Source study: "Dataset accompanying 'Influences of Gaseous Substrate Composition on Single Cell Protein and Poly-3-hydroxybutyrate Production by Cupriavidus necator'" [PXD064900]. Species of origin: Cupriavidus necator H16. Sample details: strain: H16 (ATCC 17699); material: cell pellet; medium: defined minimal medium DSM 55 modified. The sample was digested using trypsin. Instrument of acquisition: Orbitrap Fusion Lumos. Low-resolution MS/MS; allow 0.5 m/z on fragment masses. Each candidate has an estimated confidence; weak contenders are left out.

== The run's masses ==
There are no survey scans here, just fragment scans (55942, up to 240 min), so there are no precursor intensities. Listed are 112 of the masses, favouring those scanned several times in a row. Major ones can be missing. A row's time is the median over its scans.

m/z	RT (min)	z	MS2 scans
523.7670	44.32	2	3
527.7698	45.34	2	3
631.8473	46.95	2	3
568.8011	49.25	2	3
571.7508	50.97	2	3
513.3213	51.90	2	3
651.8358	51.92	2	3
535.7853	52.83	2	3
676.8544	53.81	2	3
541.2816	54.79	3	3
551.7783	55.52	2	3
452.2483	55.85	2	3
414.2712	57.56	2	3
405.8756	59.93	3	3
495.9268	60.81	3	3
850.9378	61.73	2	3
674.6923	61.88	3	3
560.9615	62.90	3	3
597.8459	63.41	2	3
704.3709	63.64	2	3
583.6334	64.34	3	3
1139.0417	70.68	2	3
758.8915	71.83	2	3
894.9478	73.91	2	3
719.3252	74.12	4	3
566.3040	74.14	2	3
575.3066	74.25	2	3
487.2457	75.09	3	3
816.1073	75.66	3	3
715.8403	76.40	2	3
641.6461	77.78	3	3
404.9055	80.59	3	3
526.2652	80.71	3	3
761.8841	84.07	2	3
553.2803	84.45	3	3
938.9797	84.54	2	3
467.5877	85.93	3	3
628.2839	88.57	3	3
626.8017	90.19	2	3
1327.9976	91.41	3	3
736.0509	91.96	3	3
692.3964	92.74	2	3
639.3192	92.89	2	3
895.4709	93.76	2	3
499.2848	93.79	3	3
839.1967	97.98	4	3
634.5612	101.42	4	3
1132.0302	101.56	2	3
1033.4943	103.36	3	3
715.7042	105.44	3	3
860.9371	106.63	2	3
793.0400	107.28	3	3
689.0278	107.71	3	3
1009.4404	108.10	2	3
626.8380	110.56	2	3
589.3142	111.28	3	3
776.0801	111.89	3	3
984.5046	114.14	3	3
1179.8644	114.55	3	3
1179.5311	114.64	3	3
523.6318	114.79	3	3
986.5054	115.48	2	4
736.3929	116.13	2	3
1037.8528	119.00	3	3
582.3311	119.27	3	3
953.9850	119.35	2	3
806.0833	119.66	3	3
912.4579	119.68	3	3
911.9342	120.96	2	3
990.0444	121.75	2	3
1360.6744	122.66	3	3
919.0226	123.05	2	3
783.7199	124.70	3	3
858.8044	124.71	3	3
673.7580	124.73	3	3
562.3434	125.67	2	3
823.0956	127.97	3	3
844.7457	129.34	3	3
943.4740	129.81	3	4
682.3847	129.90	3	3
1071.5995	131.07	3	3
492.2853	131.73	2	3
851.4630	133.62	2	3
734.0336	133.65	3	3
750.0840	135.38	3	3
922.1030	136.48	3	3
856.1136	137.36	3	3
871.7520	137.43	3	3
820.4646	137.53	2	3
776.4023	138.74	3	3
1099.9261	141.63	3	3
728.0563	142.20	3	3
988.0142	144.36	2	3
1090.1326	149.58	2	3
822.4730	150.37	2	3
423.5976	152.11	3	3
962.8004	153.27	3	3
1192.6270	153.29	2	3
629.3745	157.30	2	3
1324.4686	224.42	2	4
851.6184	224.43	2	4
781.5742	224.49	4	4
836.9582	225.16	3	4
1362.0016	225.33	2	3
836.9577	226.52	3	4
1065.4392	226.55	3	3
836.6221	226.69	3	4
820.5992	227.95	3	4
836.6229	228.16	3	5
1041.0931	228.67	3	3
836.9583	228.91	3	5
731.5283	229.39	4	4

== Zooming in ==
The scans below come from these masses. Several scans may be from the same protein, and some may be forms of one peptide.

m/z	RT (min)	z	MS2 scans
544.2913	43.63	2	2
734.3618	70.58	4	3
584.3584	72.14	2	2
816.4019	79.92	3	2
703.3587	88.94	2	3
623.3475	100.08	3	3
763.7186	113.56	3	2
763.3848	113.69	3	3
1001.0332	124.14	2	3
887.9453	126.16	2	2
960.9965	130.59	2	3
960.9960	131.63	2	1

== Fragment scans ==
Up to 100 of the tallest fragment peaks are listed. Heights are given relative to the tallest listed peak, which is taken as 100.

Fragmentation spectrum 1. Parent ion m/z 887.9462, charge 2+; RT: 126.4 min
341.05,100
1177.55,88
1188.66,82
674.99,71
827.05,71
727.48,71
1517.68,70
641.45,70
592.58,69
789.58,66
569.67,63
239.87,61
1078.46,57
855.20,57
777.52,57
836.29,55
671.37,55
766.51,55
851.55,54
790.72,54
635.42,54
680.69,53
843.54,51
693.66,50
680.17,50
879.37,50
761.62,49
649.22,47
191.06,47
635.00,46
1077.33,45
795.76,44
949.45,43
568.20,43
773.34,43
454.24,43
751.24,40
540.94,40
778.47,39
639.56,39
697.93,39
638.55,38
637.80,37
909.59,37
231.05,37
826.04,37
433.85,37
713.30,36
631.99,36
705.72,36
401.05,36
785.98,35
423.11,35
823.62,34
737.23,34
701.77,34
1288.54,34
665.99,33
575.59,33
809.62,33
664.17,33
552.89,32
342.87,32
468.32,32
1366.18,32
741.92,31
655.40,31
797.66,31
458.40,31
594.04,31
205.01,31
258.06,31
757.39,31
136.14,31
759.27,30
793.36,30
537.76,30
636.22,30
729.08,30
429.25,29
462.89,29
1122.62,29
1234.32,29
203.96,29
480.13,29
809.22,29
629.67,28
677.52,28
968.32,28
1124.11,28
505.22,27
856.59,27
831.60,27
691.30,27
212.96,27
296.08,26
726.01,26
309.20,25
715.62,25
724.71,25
Fragment assignments:
203.96,y2
258.06,b2
480.13,y4
680.17,b6-NH3
759.27,y14^2
809.22,b7-NH3
836.29,y8
949.45,y9
1078.46,y10
1122.62,b10-NH3
1177.55,y11
1517.68,y14
Sequence: QEPDQVEILSGVFEGK
Probability correct: 99%
From: Chorismate synthase (aroC, Q0KC14)

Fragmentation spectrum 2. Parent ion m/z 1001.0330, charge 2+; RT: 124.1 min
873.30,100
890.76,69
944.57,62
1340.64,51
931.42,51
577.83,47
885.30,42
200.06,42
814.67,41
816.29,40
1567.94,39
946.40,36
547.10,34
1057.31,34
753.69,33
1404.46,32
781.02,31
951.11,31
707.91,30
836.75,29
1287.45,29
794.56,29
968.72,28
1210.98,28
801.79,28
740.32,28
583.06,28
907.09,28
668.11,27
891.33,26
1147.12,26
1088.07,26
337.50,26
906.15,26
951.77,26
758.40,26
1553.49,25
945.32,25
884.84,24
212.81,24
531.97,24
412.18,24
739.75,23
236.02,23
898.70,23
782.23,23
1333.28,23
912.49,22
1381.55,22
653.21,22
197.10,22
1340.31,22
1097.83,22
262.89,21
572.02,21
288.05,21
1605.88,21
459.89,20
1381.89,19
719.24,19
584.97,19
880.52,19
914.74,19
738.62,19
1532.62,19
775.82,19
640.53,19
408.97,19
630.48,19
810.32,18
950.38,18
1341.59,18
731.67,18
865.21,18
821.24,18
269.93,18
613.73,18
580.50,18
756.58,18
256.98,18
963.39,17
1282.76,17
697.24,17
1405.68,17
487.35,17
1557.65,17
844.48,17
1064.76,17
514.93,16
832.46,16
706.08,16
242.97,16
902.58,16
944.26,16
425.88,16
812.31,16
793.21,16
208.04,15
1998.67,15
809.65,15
Fragment assignments:
200.06,b2
256.98,b3
269.93,y2-H2O
288.05,y2
514.93,y4
668.11,b7
719.24,y6
816.29,y7
873.30,y8
944.57,y9
1057.31,y10 or b10
1333.28,y12
1404.46,y13
1532.62,y14
Sequence: AQGLVQAM(+15.99)EIAGPGFINLR
Probability correct: 99%
From: Arginine--tRNA ligase (argS, Q0KFB0)

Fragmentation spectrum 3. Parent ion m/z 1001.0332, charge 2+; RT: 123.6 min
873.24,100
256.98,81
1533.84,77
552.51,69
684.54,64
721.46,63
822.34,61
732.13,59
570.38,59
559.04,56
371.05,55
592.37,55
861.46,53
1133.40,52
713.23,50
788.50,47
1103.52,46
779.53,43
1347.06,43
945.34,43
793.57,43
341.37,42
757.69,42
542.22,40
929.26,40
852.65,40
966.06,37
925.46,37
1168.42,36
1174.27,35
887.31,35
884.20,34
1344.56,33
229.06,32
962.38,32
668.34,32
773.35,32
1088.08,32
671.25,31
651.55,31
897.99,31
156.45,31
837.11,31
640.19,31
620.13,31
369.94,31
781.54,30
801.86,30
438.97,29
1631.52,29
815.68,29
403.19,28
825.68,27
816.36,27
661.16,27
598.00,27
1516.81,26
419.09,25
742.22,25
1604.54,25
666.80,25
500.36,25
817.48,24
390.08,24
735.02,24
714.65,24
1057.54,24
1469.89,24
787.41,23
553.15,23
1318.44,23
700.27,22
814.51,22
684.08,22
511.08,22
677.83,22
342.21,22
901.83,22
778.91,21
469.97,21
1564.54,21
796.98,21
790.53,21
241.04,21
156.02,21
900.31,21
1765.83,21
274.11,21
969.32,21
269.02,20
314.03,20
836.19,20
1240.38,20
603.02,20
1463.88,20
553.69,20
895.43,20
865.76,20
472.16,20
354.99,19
The same precursor as scan 2. The peaks in common include that scan's b3, b7 and y7.
Fragment assignments:
229.06,a3
256.98,b3
668.34,b7
787.41,a8
816.36,y7
873.24,y16^2 or y8
901.83,y17^2
1057.54,b10 or y10
Sequence: AQGLVQAM(+15.99)EIAGPGFINLR
Probability correct: 90%
From: Arginine--tRNA ligase (argS, Q0KFB0)

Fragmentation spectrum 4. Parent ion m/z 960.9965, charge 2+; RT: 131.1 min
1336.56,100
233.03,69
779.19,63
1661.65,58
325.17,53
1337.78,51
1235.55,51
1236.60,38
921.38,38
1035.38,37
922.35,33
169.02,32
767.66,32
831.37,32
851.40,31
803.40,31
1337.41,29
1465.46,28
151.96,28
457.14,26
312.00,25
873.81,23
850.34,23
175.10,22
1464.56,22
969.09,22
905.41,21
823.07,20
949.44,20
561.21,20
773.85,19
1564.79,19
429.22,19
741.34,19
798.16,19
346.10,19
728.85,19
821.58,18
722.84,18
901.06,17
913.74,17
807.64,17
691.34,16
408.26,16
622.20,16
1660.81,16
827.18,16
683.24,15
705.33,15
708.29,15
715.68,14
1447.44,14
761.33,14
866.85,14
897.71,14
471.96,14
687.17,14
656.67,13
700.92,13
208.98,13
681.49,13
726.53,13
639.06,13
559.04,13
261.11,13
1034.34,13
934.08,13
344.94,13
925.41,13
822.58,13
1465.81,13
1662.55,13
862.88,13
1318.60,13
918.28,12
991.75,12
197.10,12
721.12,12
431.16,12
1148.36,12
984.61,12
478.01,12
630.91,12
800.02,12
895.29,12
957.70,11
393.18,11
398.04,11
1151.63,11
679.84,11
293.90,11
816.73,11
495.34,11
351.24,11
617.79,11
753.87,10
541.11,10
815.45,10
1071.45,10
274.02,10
Fragment assignments:
175.10,y1
233.03,a2
261.11,b2
274.02,y2
429.22,a4
457.14,b4
561.21,y5
708.29,y6
761.33,y7-H2O
779.19,y7
831.37,y16^2
850.34,y8
921.38,y9
1034.34,y10
1071.45,b10
1148.36,y11
1235.55,y12
1236.60,y12 13C
1318.60,y13-H2O
1336.56,y13
1337.41,y13 13C
1464.56,y14
1660.81,y16
Sequence: M(+15.99)LPVQTSNLAAAFTDAVR
Probability correct: 99%
From: Arginine--tRNA ligase (argS, Q0KFB0)

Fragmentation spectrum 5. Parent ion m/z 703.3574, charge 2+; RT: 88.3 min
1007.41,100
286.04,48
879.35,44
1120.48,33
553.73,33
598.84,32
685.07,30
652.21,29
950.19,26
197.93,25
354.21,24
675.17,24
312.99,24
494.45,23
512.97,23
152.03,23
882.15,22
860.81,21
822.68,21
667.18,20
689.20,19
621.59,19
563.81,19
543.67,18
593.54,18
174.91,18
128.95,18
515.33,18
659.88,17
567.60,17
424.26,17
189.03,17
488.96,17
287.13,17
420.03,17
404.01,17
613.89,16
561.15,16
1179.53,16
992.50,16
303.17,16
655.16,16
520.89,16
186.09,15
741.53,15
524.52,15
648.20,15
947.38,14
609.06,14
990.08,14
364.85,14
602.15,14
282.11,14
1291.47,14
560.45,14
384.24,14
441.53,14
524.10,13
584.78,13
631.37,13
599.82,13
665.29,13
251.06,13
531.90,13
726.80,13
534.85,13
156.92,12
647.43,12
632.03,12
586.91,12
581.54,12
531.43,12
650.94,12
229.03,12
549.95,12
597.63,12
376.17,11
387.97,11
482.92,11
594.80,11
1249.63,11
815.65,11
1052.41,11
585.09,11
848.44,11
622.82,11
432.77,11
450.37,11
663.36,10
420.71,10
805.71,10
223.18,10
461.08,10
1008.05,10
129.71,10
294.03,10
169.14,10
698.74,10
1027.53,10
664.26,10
Fragment assignments:
128.95,a2
156.92,b2
174.91,y1
286.04,b3
303.17,y2
675.17,y6
879.35,y8
1007.41,y10
1120.48,y11
1249.63,y12
Sequence: GVEIGAGFDSVAQR
Probability correct: 99%
From: Chorismate synthase (aroC, Q0KC14)

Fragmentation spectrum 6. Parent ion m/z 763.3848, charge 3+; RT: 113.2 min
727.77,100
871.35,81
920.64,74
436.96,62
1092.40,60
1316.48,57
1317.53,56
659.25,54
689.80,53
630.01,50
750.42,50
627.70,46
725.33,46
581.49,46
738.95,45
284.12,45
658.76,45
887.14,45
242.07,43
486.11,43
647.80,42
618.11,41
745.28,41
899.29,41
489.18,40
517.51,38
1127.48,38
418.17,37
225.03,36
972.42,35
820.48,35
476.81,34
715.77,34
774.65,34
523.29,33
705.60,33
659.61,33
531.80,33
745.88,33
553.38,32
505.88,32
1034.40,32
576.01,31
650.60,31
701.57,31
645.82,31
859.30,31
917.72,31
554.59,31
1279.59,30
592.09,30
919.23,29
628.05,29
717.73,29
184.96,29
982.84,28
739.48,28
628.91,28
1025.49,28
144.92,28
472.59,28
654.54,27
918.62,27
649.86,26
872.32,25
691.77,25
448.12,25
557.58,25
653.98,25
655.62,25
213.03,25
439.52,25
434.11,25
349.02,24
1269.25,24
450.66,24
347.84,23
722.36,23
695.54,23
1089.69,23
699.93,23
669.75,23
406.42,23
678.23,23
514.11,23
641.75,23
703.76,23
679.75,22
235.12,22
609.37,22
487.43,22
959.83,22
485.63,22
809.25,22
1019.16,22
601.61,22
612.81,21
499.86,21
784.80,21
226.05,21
Fragment assignments:
242.07,b3
284.12,y2
439.52,y11^3
627.70,b13^2
649.86,y11-H2O^2
658.76,y11^2
659.25,y5
715.77,y12^2
859.30,b9
871.35,y7
872.32,y7 13C
959.83,y17^2
972.42,b10
1034.40,y8
1316.48,y11
1317.53,y11 13C
Sequence: AGLQGLDM(+15.99)GIPQGYPDYVLHK
Probability correct: 99%
From: Arginine--tRNA ligase (argS, Q0KFB0)

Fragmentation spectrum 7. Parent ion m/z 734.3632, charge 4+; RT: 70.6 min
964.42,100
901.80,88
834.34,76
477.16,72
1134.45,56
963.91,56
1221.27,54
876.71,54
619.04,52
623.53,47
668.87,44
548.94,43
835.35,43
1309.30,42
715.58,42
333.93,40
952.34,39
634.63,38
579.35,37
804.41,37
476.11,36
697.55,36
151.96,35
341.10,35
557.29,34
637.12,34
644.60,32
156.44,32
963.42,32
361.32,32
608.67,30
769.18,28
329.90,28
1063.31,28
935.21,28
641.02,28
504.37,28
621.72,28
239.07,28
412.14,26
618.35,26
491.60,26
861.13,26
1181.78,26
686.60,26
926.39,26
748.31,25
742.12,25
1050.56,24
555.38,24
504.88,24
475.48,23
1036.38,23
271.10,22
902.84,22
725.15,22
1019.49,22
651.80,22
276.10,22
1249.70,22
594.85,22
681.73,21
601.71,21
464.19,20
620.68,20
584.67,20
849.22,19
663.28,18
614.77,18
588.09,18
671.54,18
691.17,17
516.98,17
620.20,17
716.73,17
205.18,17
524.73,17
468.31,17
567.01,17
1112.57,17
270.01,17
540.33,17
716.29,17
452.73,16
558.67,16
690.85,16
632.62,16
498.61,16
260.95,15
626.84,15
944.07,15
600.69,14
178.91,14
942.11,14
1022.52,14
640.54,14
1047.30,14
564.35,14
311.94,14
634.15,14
Fragment assignments:
260.95,b4^2
270.01,b2
361.32,y3
452.73,y8^2
476.11,y4
748.31,y7
769.18,b15^2
834.34,y15^2
935.21,y17^2
1134.45,y22^2
1181.78,b11
1221.27,b23-H2O^2
Sequence: RLLHM(+15.99)SALGADSNGPSMYLRSKGDGER
Probability correct: 65%
Could also be: RLLHMSALGADSNGPSM(+15.99)YLRSKGDGER [35%]
The doubt is over which residue is modified.
From: Complex I NDUFA9 subunit family protein (H16_A0251, Q0KF18)

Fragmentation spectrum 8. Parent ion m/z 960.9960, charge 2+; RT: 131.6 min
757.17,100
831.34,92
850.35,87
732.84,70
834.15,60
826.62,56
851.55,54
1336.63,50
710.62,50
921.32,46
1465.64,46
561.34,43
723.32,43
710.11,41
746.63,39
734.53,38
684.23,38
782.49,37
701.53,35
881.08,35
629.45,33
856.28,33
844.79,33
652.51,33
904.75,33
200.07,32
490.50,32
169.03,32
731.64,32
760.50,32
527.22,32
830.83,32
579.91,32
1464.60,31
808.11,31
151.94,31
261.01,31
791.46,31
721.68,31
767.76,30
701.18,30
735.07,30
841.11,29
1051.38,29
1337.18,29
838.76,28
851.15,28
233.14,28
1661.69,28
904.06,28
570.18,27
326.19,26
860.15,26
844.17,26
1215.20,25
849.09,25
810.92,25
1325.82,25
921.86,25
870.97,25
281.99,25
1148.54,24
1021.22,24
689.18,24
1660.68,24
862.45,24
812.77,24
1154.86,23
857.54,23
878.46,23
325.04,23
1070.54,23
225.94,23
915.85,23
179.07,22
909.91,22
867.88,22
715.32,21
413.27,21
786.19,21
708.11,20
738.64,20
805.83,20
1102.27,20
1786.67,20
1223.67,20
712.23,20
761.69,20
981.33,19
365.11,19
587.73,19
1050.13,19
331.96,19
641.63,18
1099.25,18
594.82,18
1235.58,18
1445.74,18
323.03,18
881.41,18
Same precursor as scan 4. Shared peaks include scan 4's y8, y9, y11, y12, y13, y14, y16 and y16^2.
Fragment assignments:
233.14,a2
261.01,b2
561.34,y5
708.11,y6
732.84,y14^2
782.49,y15^2
831.34,y16^2
850.35,y8
921.32,y9
1148.54,y11
1235.58,y12
1336.63,y13
1464.60,y14
1660.68,y16
1661.69,y16 13C
Sequence: M(+15.99)LPVQTSNLAAAFTDAVR
Probability correct: 99%
From: Arginine--tRNA ligase (argS, Q0KFB0)

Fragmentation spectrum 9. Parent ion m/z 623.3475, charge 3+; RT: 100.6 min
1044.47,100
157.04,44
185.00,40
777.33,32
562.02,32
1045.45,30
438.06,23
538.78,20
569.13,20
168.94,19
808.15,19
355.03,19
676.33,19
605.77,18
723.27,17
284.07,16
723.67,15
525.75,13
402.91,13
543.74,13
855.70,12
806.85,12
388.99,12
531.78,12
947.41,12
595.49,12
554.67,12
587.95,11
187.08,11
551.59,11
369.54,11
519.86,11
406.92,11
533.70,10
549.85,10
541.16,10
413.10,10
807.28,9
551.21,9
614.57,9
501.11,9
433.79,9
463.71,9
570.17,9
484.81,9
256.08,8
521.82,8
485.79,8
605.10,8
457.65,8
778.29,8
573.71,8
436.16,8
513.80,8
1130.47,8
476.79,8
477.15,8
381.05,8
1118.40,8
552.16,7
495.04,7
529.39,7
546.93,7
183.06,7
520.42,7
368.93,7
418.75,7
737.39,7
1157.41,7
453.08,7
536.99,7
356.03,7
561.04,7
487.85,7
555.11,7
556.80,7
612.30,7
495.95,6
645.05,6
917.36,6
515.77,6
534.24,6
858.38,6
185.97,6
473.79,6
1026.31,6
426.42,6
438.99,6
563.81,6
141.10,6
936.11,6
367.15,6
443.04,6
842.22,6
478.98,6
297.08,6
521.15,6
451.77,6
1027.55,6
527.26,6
Fragment assignments:
157.04,a2
185.00,b2
256.08,b3
413.10,b9^2
521.15,b6-H2O
562.02,y16^3
587.95,b13-H2O^2
676.33,y5
723.27,y13^2
777.33,y6
778.29,y6 13C
806.85,y15^2
858.38,y7-H2O
947.41,y8
1044.47,y9
1045.45,y9 13C
Sequence: ALAPADATLPAVTFERPK
Probability correct: 99%
From: Arginine--tRNA ligase (argS, Q0KFB0)

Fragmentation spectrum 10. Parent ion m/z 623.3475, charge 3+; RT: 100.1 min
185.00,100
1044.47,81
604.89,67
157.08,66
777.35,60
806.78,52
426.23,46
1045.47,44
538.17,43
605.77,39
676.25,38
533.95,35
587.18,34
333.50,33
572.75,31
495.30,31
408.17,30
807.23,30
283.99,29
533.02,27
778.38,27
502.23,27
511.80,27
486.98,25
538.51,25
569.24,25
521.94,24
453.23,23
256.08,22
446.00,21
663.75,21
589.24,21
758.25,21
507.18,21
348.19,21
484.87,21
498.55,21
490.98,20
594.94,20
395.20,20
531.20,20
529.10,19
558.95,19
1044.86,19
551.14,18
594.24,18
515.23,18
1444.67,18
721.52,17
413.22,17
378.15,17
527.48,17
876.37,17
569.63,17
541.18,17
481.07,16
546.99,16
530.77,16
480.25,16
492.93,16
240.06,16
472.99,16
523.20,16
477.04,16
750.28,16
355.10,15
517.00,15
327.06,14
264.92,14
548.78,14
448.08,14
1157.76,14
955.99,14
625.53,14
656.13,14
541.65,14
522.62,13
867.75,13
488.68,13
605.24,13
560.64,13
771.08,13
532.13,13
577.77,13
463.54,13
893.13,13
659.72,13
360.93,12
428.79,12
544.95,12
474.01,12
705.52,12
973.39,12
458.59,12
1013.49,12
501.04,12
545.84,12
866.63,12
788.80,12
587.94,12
The same precursor as scan 9. Recurring here: that scan's b2, b3, y5, y6, y9 and y15^2.
Fragment assignments:
157.08,a2
185.00,b2
256.08,b3
522.62,y9^2
529.10,y4
538.17,y15^3
676.25,y5
758.25,y14^2
777.35,y6
778.38,y6 13C
806.78,y15^2
876.37,y7
1044.47,y9
1157.76,y10
1444.67,y13
Sequence: ALAPADATLPAVTFERPK
Probability correct: 99%
From: Arginine--tRNA ligase (argS, Q0KFB0)

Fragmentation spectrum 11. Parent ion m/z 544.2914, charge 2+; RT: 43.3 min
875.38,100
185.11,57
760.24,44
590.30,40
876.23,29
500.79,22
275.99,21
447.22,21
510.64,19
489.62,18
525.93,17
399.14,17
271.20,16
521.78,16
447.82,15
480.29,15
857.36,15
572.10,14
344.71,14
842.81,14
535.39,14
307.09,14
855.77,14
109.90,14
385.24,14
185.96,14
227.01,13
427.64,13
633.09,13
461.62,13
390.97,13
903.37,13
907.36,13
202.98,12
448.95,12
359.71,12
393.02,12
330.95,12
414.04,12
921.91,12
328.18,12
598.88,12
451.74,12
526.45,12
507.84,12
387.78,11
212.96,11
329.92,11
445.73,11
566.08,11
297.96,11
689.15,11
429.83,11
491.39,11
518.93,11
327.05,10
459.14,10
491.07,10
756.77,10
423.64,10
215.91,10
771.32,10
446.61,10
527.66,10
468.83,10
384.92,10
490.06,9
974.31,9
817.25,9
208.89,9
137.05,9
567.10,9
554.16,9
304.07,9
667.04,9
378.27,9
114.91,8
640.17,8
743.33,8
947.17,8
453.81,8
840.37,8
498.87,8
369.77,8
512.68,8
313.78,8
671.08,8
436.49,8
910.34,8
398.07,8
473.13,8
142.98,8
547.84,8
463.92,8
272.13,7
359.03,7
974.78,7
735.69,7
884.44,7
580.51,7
Fragment assignments:
185.11,a2
212.96,b2
275.99,y2
328.18,b3
390.97,y3
399.14,b4
480.29,b5-H2O
535.39,prec-H2O^2
590.30,y5
689.15,y6
760.24,y7
875.38,y8
876.23,y8 13C
974.31,y9
Sequence: IVDAVQADTR
Probability correct: 99%
From: Arginine--tRNA ligase (argS, Q0KFB0)

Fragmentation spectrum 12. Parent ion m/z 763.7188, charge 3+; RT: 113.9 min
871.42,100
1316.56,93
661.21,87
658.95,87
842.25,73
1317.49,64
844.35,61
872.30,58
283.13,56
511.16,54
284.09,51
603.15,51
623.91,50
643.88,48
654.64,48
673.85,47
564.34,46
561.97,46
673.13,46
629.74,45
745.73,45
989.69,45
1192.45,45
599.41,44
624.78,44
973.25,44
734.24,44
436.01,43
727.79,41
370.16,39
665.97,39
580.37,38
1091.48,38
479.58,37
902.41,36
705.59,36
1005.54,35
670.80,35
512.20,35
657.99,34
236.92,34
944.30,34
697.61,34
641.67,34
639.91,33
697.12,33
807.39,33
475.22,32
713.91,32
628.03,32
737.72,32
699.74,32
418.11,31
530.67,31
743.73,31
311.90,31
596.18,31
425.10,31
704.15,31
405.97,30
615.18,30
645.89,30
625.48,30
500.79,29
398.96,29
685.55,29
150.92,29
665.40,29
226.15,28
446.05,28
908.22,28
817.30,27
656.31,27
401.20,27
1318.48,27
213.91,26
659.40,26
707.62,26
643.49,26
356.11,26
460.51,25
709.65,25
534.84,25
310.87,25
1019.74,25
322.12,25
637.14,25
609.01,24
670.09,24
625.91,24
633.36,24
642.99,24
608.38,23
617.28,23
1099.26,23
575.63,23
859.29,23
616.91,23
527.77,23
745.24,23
Fragment assignments:
370.16,b4
599.41,b12^2
628.03,b13^2
637.14,b7-H2O
658.95,y11^2
659.40,y5
709.65,b14^2
743.73,y13^2
817.30,y14^2
859.29,b9
871.42,y7
872.30,y7 13C
1091.48,y9
1316.56,y11
1317.49,y11 13C
Sequence: AGLQGLDM(+15.99)GIPQGYPDYVLHK via the M+1 peak
Probability correct: 85%
Could also be: anything else [15%]
From: Arginine--tRNA ligase (argS, Q0KFB0)

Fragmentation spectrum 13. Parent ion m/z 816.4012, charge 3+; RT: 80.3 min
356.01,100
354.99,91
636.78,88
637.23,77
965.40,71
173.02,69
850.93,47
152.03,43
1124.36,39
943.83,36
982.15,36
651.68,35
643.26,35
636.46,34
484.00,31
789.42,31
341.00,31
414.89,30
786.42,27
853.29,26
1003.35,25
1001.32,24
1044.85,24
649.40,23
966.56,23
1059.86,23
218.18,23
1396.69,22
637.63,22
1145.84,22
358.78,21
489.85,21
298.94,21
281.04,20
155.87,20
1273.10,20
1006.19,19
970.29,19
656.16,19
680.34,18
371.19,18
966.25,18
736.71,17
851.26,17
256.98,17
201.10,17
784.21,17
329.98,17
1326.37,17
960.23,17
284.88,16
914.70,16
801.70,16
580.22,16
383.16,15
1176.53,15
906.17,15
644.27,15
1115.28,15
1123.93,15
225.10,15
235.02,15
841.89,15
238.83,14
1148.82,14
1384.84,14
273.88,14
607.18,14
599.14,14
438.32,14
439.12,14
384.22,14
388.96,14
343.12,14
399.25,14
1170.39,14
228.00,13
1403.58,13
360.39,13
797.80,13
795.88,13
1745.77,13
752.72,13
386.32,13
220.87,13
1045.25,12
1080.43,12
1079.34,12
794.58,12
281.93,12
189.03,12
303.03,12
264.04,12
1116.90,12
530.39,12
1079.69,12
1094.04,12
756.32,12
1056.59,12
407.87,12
Fragment assignments:
152.03,y2^2
173.02,a2
201.10,b2
303.03,y2
399.25,y3-NH3
736.71,b16^2
801.70,b17^2
850.93,y16^2
943.83,y18^2
1045.25,y20^2
1056.59,y9-H2O
1080.43,y21^2
1124.36,y22^2
1403.58,y13
Sequence: TVSASDGEPVTASGNVEDIDSIRK
Probability correct: 90%
From: Arginine--tRNA ligase (argS, Q0KFB0)

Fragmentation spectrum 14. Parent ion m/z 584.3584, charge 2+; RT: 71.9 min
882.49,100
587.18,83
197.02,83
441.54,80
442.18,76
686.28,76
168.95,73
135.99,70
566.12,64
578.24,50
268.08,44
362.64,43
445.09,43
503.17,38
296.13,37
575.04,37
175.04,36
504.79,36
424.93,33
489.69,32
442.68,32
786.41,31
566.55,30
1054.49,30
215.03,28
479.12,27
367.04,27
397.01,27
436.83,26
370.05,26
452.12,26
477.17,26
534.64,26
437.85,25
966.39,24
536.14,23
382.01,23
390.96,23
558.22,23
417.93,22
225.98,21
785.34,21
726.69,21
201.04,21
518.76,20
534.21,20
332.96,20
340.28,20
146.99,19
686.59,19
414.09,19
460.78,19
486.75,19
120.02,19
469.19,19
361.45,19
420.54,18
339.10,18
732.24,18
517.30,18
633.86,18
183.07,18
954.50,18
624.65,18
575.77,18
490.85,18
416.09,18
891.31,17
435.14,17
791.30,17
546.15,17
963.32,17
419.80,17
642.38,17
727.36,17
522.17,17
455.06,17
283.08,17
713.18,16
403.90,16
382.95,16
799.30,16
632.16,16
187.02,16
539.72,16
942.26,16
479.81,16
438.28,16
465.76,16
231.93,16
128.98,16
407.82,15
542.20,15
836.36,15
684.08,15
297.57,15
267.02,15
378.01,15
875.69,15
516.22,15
Fragment assignments:
128.98,y1-H2O
146.99,y1
187.02,a2
197.02,b2-H2O
201.04,y2-NH3
215.03,b2
268.08,b3-H2O
442.18,y10^2
445.09,y5
477.17,y11^2
516.22,y6
575.04,prec-H2O^2
587.18,y7
686.28,y8
785.34,y9
882.49,y10
1054.49,y12
Sequence: LTAPVVAAGAVAK
Probability correct: 99%
From: Chorismate synthase (aroC, Q0KC14)

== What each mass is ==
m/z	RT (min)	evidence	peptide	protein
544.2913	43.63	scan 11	IVDAVQADTR	argS
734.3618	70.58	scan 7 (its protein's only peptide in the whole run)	RLLHM(+15.99)SALGADSNGPSMYLRSKGDGER (site uncertain)	Complex I NDUFA9 subunit family protein (Q0KF18) (rests on one peptide)
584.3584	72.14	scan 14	LTAPVVAAGAVAK	aroC
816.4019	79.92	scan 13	TVSASDGEPVTASGNVEDIDSIRK	argS
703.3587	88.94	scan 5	GVEIGAGFDSVAQR	aroC
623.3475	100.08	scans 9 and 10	ALAPADATLPAVTFERPK	argS
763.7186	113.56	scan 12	AGLQGLDM(+15.99)GIPQGYPDYVLHK via the M+1 peak	argS
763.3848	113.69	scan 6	AGLQGLDM(+15.99)GIPQGYPDYVLHK	argS
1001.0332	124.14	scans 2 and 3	AQGLVQAM(+15.99)EIAGPGFINLR	argS
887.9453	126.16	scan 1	QEPDQVEILSGVFEGK	aroC
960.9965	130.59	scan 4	M(+15.99)LPVQTSNLAAAFTDAVR	argS
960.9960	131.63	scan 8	M(+15.99)LPVQTSNLAAAFTDAVR	argS

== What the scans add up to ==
- Scans 1, 5 and 14: 3 peptides of Chorismate synthase (aroC, Q0KC14). These scans cover residues 60-75, 130-142 and 242-255 of its 369 residues.
- Scans 2, 3, 4, 6, 8, 9, 10, 11, 12 and 13: 6 peptides of Arginine--tRNA ligase (argS, Q0KFB0). These scans cover residues 1-36, 66-94, 219-242 and 358-378 of its 595 residues.